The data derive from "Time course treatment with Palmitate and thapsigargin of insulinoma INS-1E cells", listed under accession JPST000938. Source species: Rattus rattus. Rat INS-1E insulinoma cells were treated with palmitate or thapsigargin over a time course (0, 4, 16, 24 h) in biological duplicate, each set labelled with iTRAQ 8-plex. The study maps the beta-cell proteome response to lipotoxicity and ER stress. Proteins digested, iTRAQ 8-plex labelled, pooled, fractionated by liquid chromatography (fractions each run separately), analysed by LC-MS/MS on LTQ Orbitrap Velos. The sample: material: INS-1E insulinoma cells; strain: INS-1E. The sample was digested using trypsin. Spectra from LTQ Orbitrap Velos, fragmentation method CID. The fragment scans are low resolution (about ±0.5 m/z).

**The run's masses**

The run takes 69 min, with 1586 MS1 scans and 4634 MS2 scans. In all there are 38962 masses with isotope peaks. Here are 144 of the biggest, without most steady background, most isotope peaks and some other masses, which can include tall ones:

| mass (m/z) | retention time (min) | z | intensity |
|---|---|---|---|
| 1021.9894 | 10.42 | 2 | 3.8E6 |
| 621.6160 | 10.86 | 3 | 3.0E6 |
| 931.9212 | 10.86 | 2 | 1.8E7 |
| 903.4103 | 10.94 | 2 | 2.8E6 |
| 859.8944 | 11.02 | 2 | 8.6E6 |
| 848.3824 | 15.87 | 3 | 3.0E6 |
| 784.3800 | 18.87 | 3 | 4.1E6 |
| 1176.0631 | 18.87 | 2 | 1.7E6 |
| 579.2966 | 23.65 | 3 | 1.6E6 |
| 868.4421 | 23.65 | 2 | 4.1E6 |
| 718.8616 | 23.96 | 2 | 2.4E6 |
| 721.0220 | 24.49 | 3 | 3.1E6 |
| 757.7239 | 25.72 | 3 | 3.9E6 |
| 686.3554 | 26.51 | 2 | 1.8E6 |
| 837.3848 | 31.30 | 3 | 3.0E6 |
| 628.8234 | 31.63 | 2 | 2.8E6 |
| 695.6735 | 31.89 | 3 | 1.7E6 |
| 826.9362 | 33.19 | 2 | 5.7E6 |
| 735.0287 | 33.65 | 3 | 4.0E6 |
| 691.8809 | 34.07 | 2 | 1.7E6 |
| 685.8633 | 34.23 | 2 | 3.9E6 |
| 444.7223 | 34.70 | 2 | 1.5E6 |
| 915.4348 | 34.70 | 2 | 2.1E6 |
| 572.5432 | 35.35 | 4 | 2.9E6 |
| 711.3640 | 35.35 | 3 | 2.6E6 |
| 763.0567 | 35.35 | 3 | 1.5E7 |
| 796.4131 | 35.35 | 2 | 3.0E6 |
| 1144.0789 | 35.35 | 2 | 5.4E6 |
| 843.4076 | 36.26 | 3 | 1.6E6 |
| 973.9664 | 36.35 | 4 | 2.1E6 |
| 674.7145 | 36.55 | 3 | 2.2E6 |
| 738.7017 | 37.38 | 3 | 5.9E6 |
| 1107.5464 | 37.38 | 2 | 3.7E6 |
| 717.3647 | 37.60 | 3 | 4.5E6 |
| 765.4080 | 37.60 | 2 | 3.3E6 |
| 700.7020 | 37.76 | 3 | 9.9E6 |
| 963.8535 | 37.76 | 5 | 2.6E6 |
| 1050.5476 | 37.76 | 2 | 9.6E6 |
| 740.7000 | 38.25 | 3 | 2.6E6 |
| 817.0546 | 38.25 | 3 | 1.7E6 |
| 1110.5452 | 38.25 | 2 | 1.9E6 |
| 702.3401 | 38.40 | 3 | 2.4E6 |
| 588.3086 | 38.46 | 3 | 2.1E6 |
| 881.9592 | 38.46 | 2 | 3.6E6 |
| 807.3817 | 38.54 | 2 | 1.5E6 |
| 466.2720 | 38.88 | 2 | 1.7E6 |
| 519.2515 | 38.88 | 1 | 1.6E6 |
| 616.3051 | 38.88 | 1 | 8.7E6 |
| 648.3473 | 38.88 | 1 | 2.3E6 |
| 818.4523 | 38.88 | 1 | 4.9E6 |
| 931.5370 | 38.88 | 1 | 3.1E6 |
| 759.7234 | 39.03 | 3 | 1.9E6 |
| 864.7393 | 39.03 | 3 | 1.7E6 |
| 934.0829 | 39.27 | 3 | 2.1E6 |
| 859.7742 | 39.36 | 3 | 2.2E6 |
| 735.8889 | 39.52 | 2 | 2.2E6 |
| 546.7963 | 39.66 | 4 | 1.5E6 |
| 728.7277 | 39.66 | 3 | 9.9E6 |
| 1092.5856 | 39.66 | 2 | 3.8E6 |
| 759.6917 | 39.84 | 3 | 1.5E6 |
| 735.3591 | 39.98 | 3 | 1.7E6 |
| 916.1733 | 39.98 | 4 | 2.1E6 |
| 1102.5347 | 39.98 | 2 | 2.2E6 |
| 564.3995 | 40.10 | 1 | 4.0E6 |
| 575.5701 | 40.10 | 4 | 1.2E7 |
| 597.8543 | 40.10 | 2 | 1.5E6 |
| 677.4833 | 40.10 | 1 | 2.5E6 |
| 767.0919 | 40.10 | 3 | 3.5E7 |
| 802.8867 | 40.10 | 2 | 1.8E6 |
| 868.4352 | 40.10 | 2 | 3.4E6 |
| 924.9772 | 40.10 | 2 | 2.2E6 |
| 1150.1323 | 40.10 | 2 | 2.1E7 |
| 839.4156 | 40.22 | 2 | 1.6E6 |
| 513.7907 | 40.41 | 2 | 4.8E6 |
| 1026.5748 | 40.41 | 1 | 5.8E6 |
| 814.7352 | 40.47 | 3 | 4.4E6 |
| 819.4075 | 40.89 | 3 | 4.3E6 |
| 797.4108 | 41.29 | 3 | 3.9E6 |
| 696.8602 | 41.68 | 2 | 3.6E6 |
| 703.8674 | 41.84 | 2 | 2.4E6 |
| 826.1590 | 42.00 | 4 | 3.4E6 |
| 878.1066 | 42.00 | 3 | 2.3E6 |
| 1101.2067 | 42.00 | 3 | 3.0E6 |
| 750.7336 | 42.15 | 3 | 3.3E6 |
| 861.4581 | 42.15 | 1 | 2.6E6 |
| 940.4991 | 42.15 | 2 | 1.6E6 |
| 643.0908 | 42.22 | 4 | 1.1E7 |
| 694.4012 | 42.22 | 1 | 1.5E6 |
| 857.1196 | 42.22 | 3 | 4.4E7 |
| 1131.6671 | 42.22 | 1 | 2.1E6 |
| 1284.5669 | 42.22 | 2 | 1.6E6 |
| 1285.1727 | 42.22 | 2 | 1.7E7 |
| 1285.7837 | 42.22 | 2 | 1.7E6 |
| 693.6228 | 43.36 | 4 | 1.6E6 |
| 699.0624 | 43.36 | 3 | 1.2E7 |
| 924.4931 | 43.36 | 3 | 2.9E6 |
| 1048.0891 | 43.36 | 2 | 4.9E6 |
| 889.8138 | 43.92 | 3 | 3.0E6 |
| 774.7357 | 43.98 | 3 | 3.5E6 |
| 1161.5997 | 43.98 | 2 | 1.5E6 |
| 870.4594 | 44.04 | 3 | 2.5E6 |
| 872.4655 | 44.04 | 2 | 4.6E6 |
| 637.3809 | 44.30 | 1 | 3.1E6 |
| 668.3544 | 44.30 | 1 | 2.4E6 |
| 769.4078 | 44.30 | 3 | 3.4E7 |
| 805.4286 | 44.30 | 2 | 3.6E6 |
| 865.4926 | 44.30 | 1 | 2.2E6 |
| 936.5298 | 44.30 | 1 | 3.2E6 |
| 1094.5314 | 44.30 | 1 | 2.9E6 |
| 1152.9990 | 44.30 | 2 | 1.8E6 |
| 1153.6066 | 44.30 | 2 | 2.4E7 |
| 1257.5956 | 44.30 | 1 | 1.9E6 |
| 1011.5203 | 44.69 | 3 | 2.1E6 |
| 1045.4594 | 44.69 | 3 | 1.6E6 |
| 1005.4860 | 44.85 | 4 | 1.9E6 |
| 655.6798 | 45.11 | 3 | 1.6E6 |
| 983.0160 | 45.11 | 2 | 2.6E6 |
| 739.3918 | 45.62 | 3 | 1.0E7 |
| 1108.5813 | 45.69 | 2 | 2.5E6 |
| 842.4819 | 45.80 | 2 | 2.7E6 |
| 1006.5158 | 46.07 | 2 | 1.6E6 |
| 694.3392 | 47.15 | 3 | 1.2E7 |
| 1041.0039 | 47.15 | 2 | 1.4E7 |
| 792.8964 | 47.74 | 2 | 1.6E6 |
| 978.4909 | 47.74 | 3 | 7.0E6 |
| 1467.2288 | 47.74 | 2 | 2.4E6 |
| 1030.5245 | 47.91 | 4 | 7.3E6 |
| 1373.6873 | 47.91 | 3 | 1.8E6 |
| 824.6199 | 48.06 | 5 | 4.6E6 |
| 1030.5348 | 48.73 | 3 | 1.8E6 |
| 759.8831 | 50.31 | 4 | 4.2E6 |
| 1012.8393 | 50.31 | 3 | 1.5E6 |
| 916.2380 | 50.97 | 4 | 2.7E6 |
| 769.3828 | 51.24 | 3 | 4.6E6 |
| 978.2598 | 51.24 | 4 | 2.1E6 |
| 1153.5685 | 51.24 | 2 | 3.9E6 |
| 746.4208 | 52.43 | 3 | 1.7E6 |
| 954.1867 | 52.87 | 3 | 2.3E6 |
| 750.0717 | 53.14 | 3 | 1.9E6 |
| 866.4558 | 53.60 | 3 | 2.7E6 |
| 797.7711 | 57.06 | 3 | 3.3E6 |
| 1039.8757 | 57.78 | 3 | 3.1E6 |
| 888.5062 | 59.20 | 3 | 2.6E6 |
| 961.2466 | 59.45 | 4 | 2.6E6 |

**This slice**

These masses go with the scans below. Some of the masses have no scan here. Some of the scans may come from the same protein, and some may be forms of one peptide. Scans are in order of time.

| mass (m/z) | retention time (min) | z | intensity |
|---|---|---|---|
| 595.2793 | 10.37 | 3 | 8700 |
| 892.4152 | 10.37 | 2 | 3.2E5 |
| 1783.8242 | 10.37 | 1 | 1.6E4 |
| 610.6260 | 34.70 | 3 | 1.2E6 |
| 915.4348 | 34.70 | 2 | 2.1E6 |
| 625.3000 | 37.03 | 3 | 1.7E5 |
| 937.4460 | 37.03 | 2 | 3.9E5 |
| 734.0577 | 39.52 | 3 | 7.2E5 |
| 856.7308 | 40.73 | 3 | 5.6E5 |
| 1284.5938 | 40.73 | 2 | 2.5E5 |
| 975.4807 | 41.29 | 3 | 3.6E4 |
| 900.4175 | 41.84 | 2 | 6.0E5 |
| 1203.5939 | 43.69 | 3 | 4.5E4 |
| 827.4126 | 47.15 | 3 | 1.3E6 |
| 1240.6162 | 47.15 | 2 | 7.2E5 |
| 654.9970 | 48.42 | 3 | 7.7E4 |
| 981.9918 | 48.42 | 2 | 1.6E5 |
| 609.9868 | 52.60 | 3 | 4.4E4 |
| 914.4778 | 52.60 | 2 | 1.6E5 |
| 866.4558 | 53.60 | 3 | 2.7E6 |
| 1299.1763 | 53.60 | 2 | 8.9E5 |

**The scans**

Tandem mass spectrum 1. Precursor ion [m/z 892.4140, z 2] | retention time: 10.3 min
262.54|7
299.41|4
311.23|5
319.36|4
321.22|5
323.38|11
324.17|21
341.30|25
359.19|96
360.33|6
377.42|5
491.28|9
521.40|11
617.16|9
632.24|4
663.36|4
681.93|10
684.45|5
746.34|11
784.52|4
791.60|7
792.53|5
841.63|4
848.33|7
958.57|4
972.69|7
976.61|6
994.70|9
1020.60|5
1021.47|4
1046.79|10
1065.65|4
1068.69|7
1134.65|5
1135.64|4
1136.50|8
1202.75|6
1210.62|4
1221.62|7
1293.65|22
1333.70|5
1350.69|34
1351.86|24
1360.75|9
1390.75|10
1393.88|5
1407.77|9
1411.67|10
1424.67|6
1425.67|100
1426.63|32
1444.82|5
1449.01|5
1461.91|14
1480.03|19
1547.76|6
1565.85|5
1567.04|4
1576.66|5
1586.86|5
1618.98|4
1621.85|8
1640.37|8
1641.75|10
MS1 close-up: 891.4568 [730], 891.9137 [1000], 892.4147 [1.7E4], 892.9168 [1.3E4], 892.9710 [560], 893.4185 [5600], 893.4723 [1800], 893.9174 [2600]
Leading candidate: [iTRAQ8plex]-EGGSETEASSADPSR
Reliability: high
Ions assigned:
- 341.30: y3-H2O
- 359.19: y3
- 491.28: b2
- 617.16: b4-H2O
- 632.24: y6
- 746.34: b5-H2O
- 976.61: b7-H2O
- 994.70: b7
- 1020.60: y10
- 1065.65: b8
- 1134.65: b9-H2O
- 1135.64: b9-H2O+i
- 1221.62: b10-H2O
- 1293.65: y13
- 1333.70: y14-NH3
- 1350.69: y14
- 1351.86: y14+i
- 1407.77: b12-H2O
- 1425.67: b12
- 1426.63: b12+i

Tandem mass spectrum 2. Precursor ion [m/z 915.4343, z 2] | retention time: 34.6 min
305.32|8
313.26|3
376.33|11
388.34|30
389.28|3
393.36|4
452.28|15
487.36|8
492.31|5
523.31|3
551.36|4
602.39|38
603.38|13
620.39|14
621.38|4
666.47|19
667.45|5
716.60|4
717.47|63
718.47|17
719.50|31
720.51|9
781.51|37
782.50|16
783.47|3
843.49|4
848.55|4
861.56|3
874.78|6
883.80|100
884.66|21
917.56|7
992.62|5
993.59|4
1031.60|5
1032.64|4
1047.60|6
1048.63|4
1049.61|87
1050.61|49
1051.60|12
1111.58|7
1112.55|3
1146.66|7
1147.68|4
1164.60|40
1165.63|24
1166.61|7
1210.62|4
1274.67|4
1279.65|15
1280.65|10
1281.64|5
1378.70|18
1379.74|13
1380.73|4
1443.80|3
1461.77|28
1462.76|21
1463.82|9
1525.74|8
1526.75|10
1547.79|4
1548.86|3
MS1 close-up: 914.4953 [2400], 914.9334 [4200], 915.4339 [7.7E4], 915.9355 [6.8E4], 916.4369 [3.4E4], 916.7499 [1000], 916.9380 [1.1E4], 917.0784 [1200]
Leading candidate: [iTRAQ8plex]-M[Oxidation]VDDGSGEVQVW[Dioxidation]R
Reliability: fairly high
Ions assigned:
- 376.33: y2-NH3
- 393.36: y2
- 452.28: b1
- 492.31: y3
- 523.31: a2
- 551.36: b2
- 602.39: y4-H2O
- 620.39: y4
- 621.38: y4+i
- 666.47: b3
- 667.45: b3+i
- 719.50: y5
- 720.51: y5+i
- 781.51: b4
- 782.50: b4+i
- 848.55: y6
- 992.62: y8
- 993.59: y8+i
- 1031.60: y9-H2O
- 1049.61: y9
- 1050.61: y9+i
- 1111.58: b8
- 1112.55: b8+i
- 1146.66: y10-H2O
- 1164.60: y10
- 1165.63: y10+i
- 1210.62: b9
- 1279.65: y11
- 1280.65: y11+i
- 1378.70: y12
- 1379.74: y12+i

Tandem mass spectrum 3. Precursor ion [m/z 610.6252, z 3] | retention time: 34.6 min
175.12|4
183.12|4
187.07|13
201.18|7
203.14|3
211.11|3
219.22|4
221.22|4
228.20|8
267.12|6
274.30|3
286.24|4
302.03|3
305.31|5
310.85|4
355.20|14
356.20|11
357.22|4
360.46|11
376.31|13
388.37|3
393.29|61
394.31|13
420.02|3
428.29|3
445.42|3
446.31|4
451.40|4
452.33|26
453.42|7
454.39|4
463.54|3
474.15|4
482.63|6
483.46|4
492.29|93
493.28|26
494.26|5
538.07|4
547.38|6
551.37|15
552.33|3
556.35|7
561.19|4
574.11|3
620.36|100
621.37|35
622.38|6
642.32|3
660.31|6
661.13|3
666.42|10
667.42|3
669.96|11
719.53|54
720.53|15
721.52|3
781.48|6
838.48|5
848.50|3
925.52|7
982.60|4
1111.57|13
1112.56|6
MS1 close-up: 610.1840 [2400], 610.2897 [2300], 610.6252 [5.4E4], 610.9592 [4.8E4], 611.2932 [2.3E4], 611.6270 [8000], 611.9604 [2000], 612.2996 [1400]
The same neutral mass as scan 2, at another charge and at about the same time. Shared peaks include scan 2's b2, b3, b4, b8, y2, y3, y4 and y6.
Leading candidate: [iTRAQ8plex]-M[Oxidation]VDDGSGEVQVW[Dioxidation]R
Reliability: fairly high
Ions assigned:
- 175.12: y1
- 360.46: y5^2
- 376.31: y2-NH3
- 393.29: y2
- 394.31: y2+i
- 452.33: b1
- 492.29: y3
- 493.28: y3+i
- 551.37: b2
- 552.33: b2+i
- 556.35: b8^2
- 620.36: y4
- 621.37: y4+i
- 666.42: b3
- 667.42: b3+i
- 669.96: b10^2
- 719.53: y5 or b11^2
- 781.48: b4
- 838.48: b5
- 848.50: y6
- 925.52: b6
- 982.60: b7
- 1111.57: b8
- 1112.56: b8+i

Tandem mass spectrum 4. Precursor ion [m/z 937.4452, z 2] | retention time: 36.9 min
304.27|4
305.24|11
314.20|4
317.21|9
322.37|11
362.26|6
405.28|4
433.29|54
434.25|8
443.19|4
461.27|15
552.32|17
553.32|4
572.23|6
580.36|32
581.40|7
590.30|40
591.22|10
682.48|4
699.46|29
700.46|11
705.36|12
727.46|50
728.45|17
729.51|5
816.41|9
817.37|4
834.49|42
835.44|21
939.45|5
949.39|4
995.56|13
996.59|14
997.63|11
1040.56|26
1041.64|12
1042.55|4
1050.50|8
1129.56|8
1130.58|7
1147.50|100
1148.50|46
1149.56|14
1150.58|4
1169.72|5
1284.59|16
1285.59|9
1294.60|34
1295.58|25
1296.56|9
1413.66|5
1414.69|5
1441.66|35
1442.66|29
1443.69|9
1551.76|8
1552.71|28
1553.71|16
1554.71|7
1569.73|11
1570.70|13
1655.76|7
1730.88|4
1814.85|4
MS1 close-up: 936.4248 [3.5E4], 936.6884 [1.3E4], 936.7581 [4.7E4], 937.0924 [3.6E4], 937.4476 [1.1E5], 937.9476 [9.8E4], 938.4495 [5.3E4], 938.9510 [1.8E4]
Leading candidate: [iTRAQ8plex]-QFFPTDEDESGAAR
Reliability: high
Ions assigned:
- 317.21: y3
- 405.28: a1
- 433.29: b1
- 434.25: b1+i
- 443.19: y5-H2O
- 461.27: y5
- 552.32: a2
- 572.23: y6-H2O
- 580.36: b2
- 581.40: b2+i
- 590.30: y6
- 591.22: y6+i
- 699.46: a3
- 705.36: y7
- 727.46: b3
- 728.45: b3+i
- 816.41: y8-H2O
- 834.49: y8
- 835.44: y8+i
- 949.39: y9
- 1040.56: b6
- 1041.64: b6+i
- 1050.50: y10
- 1129.56: y11-H2O
- 1130.58: y11-H2O+i
- 1147.50: y11
- 1148.50: y11+i
- 1169.72: b7
- 1284.59: b8
- 1285.59: b8+i
- 1294.60: y12
- 1295.58: y12+i
- 1413.66: b9
- 1414.69: b9+i
- 1441.66: y13
- 1442.66: y13+i

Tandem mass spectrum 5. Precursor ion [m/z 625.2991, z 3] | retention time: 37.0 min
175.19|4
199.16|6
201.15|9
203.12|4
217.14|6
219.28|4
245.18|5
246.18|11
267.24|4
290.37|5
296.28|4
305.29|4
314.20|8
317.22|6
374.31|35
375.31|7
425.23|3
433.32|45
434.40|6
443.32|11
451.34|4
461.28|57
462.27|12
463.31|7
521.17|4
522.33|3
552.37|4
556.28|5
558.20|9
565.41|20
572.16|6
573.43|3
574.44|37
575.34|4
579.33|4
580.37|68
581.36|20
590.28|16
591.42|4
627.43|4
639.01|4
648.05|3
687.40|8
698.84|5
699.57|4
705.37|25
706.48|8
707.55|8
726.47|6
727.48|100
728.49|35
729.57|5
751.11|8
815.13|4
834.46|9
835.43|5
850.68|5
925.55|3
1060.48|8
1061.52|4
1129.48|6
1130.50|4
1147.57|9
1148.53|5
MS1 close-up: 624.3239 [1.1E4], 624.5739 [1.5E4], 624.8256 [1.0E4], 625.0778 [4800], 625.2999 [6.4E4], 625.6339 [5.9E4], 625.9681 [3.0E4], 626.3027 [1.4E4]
The same neutral mass as scan 4, at another charge and at about the same time. Recurring here: scan 4's b2, b3, y3, y5, y6, y7, y8 and y11.
Leading candidate: [iTRAQ8plex]-QFFPTDEDESGAAR
Reliability: high
Ions assigned:
- 175.19: y1
- 246.18: y2
- 317.22: y3
- 374.31: y4
- 375.31: y4+i
- 433.32: b1
- 434.40: b1+i
- 443.32: y5-H2O
- 461.28: y5
- 462.27: y5+i
- 552.37: a2
- 565.41: y11-H2O^2
- 574.44: y11^2
- 580.37: b2
- 581.36: b2+i
- 590.28: y6
- 591.42: y6+i
- 648.05: y12^2
- 705.37: y7
- 706.48: y7+i
- 727.48: b3
- 728.49: b3+i
- 834.46: y8
- 835.43: y8+i
- 925.55: b5
- 1129.48: y11-H2O
- 1147.57: y11
- 1148.53: y11+i

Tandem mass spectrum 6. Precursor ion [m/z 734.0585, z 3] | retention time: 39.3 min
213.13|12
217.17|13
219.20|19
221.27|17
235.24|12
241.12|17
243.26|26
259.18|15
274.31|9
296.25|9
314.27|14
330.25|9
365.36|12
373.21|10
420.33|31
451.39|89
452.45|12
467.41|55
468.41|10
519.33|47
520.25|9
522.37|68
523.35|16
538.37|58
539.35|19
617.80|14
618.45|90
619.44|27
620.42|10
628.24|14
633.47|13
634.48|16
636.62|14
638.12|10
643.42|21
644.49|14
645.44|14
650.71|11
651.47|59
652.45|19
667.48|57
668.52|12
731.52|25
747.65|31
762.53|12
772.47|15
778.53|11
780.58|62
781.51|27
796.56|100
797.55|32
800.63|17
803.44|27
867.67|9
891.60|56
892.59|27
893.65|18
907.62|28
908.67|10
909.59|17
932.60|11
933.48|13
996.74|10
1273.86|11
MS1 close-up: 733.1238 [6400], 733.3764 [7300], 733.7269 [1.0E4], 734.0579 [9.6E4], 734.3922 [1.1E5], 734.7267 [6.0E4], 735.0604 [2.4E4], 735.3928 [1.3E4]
Leading candidate: [iTRAQ8plex]-DVVIC[Carbamidomethyl]P[Oxidation]DTSLEEAK[iTRAQ8plex]
Reliability: low
Ions assigned:
- 420.33: b1
- 451.39: y1
- 452.45: y1+i
- 519.33: b2
- 520.25: b2+i
- 522.37: y2
- 523.35: y2+i
- 618.45: b3
- 619.44: b3+i
- 633.47: y3-H2O
- 634.48: y3-NH3
- 645.44: b9-H2O^2
- 651.47: y3
- 652.45: y3+i
- 731.52: b4
- 762.53: y4-H2O
- 780.58: y4
- 781.51: y4+i
- 891.60: b5
- 892.59: b5+i

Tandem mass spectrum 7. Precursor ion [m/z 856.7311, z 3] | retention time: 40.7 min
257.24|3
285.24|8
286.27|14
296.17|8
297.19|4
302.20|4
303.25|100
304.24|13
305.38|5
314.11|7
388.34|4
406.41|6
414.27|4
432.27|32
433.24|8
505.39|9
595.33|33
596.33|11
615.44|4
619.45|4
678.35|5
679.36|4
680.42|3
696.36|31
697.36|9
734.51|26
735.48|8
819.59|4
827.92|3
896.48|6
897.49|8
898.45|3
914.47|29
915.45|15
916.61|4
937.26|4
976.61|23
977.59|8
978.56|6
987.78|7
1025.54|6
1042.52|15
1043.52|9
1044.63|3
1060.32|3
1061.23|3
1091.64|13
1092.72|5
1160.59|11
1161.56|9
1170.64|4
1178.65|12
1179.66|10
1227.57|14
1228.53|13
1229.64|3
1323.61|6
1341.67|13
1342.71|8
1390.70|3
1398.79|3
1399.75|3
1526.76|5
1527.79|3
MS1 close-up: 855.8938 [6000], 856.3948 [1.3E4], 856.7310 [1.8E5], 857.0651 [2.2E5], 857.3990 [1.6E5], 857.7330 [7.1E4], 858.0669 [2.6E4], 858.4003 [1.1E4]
Leading candidate: [iTRAQ8plex]-TVNDLEDSYGQQW[Dioxidation]TYEQR
Reliability: fairly high
Ions assigned:
- 285.24: y2-H2O
- 286.27: y2-NH3
- 303.25: y2
- 406.41: b1
- 414.27: y3-H2O
- 432.27: y3
- 433.24: y3+i
- 505.39: b2
- 595.33: y4
- 596.33: y4+i
- 619.45: b3
- 678.35: y5-H2O
- 696.36: y5
- 697.36: y5+i
- 734.51: b4
- 735.48: b4+i
- 827.92: b12^2
- 896.48: y6-H2O
- 897.49: y6-NH3
- 898.45: y6-NH3+i
- 914.47: y6
- 915.45: y6+i
- 976.61: b6
- 977.59: b6+i
- 1025.54: y7-NH3
- 1042.52: y7
- 1043.52: y7+i
- 1091.64: b7
- 1092.72: b7+i
- 1160.59: b8-H2O
- 1161.56: b8-H2O+i
- 1170.64: y8
- 1178.65: b8
- 1179.66: b8+i
- 1227.57: y9
- 1228.53: y9+i
- 1323.61: b9-H2O
- 1341.67: b9
- 1342.71: b9+i
- 1390.70: y10
- 1398.79: b10
- 1399.75: b10+i
- 1526.76: b11
- 1527.79: b11+i

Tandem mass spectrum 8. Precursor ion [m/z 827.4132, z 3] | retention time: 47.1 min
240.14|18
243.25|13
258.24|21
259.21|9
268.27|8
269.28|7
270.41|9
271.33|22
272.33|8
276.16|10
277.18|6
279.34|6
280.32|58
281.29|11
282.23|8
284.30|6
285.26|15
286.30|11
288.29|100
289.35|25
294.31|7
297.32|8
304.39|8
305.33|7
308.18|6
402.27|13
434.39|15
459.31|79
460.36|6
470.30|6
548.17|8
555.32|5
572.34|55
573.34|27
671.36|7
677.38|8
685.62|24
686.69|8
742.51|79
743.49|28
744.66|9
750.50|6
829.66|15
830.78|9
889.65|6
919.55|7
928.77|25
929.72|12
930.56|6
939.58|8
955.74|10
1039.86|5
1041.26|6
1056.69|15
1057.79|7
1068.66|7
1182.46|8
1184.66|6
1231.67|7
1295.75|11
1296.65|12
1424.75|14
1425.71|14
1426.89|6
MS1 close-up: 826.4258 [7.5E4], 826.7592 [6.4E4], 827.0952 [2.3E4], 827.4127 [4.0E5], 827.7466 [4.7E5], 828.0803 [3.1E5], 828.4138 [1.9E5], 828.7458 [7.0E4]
Leading candidate: [iTRAQ8plex]-ENEM[Oxidation]DENLEQVSGIIGNLR
Reliability: high
Ions assigned:
- 270.41: y2-H2O
- 271.33: y2-NH3
- 288.29: y2
- 402.27: y3
- 434.39: b1
- 459.31: y4
- 460.36: y4+i
- 572.34: y5
- 573.34: y5+i
- 677.38: b3
- 685.62: y6
- 686.69: y6+i
- 742.51: y7
- 743.49: y7+i
- 829.66: y8
- 830.78: y8+i
- 889.65: b13-H2O^2
- 928.77: y9
- 929.72: y9+i
- 939.58: b5
- 1056.69: y10
- 1057.79: y10+i
- 1068.66: b6
- 1182.46: b7
- 1295.75: b8
- 1424.75: b9
- 1425.71: b9+i

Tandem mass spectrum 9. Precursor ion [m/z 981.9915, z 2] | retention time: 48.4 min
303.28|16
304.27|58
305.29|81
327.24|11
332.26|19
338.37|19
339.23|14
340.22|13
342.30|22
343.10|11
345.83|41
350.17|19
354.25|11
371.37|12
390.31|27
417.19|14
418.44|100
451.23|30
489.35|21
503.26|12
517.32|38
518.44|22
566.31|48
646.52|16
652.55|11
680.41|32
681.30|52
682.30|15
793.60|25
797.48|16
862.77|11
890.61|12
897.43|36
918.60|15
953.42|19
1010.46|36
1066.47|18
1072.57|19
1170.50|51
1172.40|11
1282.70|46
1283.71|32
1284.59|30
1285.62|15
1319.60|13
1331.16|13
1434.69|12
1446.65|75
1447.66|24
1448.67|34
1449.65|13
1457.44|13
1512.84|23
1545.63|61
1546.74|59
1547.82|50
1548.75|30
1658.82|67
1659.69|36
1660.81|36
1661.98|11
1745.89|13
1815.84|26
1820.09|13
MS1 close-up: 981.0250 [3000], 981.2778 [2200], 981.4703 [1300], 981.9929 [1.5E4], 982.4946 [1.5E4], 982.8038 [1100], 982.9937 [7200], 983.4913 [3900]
Leading candidate: [iTRAQ8plex]-IVYLC[Carbamidomethyl]ITDDDFER
Reliability: high
Ions assigned:
- 304.27: y2
- 390.31: a1
- 418.44: b1
- 451.23: y3
- 489.35: a2
- 517.32: b2
- 566.31: y4
- 652.55: a3
- 680.41: b3
- 681.30: y5
- 682.30: y5+i
- 793.60: b4
- 897.43: y7
- 953.42: b5
- 1010.46: y8
- 1170.50: y9
- 1282.70: b8
- 1446.65: y11
- 1447.66: y11+i
- 1512.84: b10
- 1545.63: y12
- 1546.74: y12+i

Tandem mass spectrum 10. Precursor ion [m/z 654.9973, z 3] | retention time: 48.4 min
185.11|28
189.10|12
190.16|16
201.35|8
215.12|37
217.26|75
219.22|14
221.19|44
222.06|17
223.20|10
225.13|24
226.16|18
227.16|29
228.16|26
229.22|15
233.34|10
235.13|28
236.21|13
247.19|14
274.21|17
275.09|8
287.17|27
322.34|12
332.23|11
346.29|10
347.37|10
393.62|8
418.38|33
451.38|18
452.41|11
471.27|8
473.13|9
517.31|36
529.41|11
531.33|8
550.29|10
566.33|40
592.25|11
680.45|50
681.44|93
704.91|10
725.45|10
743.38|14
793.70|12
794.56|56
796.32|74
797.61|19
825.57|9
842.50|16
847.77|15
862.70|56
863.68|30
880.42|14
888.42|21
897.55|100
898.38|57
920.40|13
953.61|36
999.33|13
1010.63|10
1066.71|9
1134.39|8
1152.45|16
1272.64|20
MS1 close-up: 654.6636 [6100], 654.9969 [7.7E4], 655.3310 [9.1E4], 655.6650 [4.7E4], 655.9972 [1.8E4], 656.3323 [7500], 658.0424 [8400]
The same neutral mass as scan 9, at another charge and at about the same time. Shared peaks include that scan's b3, b4, b5, y3, y4, y5, y7 and y8.
Leading candidate: [iTRAQ8plex]-IVYLC[Carbamidomethyl]ITDDDFER
Reliability: high
Ions assigned:
- 287.17: y2-NH3
- 418.38: b1
- 451.38: y3
- 517.31: b2
- 566.33: y4
- 680.45: b3
- 681.44: y5
- 793.70: b4
- 796.32: y6
- 897.55: y7
- 898.38: y7+i
- 953.61: b5
- 1010.63: y8
- 1066.71: b6

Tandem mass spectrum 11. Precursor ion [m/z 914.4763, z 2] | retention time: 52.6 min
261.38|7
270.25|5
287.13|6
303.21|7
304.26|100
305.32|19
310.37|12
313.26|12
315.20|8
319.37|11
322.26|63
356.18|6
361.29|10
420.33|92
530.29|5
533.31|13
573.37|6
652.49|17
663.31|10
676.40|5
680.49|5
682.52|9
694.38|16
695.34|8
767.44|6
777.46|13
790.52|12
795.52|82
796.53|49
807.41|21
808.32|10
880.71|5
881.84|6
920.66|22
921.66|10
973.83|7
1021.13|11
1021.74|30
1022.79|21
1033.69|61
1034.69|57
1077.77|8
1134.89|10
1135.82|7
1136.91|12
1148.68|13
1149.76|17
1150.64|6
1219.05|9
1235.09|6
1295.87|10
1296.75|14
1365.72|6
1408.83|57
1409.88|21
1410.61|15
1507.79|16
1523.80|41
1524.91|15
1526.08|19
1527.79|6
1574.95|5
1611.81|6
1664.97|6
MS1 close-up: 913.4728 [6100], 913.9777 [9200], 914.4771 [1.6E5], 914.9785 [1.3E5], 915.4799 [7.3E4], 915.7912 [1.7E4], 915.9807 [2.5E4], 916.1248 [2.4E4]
Leading candidate: [iTRAQ8plex]-DLFDLILTC[Carbamidomethyl]EER
Reliability: high
Ions assigned:
- 287.13: y2-NH3
- 304.26: y2
- 420.33: b1
- 533.31: b2
- 652.49: a3
- 676.40: y5-H2O
- 680.49: b3
- 694.38: y5
- 695.34: y5+i
- 767.44: a4
- 777.46: b4-H2O
- 790.52: y6-NH3
- 795.52: b4
- 796.53: b4+i
- 807.41: y6
- 808.32: y6+i
- 880.71: a5
- 920.66: y7
- 921.66: y7+i
- 1021.74: b6
- 1022.79: b6+i
- 1033.69: y8
- 1134.89: b7
- 1135.82: b7+i
- 1148.68: y9
- 1295.87: y10
- 1408.83: y11
- 1409.88: y11+i
- 1524.91: b10

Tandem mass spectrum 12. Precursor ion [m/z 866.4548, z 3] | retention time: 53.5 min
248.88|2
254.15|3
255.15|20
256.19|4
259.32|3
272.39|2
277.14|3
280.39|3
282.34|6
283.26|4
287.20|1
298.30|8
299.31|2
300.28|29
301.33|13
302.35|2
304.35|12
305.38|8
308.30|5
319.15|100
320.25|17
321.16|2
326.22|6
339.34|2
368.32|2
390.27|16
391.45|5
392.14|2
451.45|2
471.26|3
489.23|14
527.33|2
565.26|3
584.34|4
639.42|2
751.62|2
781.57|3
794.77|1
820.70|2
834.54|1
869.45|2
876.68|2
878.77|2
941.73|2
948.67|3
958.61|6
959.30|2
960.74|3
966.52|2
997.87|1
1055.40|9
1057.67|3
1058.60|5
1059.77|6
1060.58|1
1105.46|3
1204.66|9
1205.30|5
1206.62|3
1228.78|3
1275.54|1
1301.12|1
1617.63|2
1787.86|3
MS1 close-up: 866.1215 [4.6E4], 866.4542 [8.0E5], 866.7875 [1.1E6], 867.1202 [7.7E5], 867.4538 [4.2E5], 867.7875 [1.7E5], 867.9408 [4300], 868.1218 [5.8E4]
Leading candidate: [Acetyl]-M[Oxidation]EAVLNELVSVEDLK[iTRAQ8plex]NFER
Reliability: high
Ions assigned:
- 304.35: y2
- 319.15: b2
- 390.27: b3
- 391.45: b3+i
- 471.26: b4-H2O
- 489.23: b4
- 565.26: y4
- 584.34: b5-H2O
- 820.70: y11^2
- 941.73: y13^2
- 958.61: b8
- 1055.40: y15^2
- 1057.67: b9
- 1204.66: y18^2

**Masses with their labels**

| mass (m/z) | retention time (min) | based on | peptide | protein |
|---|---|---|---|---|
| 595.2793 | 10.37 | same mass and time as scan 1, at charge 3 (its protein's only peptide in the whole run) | [iTRAQ8plex]-EGGSETEASSADPSR | Rrp1 (rests on one peptide) |
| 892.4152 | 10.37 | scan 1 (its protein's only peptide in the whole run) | [iTRAQ8plex]-EGGSETEASSADPSR | Rrp1 (rests on one peptide) |
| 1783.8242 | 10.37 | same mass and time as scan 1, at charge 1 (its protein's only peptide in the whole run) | [iTRAQ8plex]-EGGSETEASSADPSR | Rrp1 (rests on one peptide) |
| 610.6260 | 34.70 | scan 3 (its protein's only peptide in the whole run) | [iTRAQ8plex]-M[Oxidation]VDDGSGEVQVW[Dioxidation]R | Vil1 (rests on one peptide) |
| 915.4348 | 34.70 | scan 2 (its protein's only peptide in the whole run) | [iTRAQ8plex]-M[Oxidation]VDDGSGEVQVW[Dioxidation]R | Vil1 (rests on one peptide) |
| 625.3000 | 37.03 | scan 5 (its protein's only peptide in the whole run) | [iTRAQ8plex]-QFFPTDEDESGAAR | P4ha2 (rests on one peptide) |
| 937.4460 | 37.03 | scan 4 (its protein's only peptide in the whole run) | [iTRAQ8plex]-QFFPTDEDESGAAR | P4ha2 (rests on one peptide) |
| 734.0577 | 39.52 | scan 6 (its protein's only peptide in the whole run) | [iTRAQ8plex]-DVVIC[Carbamidomethyl]P[Oxidation]DTSLEEAK[iTRAQ8plex] (only a guess) | Park7, if the peptide is right (rests on one peptide) |
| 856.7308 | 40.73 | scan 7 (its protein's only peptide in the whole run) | [iTRAQ8plex]-TVNDLEDSYGQQW[Dioxidation]TYEQR | Atp1a3 (rests on one peptide) |
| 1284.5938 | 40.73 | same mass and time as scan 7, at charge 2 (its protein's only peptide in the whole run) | [iTRAQ8plex]-TVNDLEDSYGQQW[Dioxidation]TYEQR | Atp1a3 (rests on one peptide) |
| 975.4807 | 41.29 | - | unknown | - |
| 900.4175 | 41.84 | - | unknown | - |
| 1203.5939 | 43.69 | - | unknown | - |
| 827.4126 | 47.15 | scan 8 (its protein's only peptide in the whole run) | [iTRAQ8plex]-ENEM[Oxidation]DENLEQVSGIIGNLR | Snap25 (rests on one peptide) |
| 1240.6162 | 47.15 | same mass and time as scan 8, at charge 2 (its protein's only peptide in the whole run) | [iTRAQ8plex]-ENEM[Oxidation]DENLEQVSGIIGNLR | Snap25 (rests on one peptide) |
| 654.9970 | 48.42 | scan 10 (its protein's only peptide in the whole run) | [iTRAQ8plex]-IVYLC[Carbamidomethyl]ITDDDFER | Vamp7 (rests on one peptide) |
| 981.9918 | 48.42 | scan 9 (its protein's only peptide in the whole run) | [iTRAQ8plex]-IVYLC[Carbamidomethyl]ITDDDFER | Vamp7 (rests on one peptide) |
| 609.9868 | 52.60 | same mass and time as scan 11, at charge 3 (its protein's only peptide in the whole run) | [iTRAQ8plex]-DLFDLILTC[Carbamidomethyl]EER | Ssu72 (rests on one peptide) |
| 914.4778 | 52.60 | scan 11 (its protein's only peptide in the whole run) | [iTRAQ8plex]-DLFDLILTC[Carbamidomethyl]EER | Ssu72 (rests on one peptide) |
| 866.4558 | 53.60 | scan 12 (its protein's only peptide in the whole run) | [Acetyl]-M[Oxidation]EAVLNELVSVEDLK[iTRAQ8plex]NFER | Fis1 (rests on one peptide) |
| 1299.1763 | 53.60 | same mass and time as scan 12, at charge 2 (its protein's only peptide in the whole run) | [Acetyl]-M[Oxidation]EAVLNELVSVEDLK[iTRAQ8plex]NFER | Fis1 (rests on one peptide) |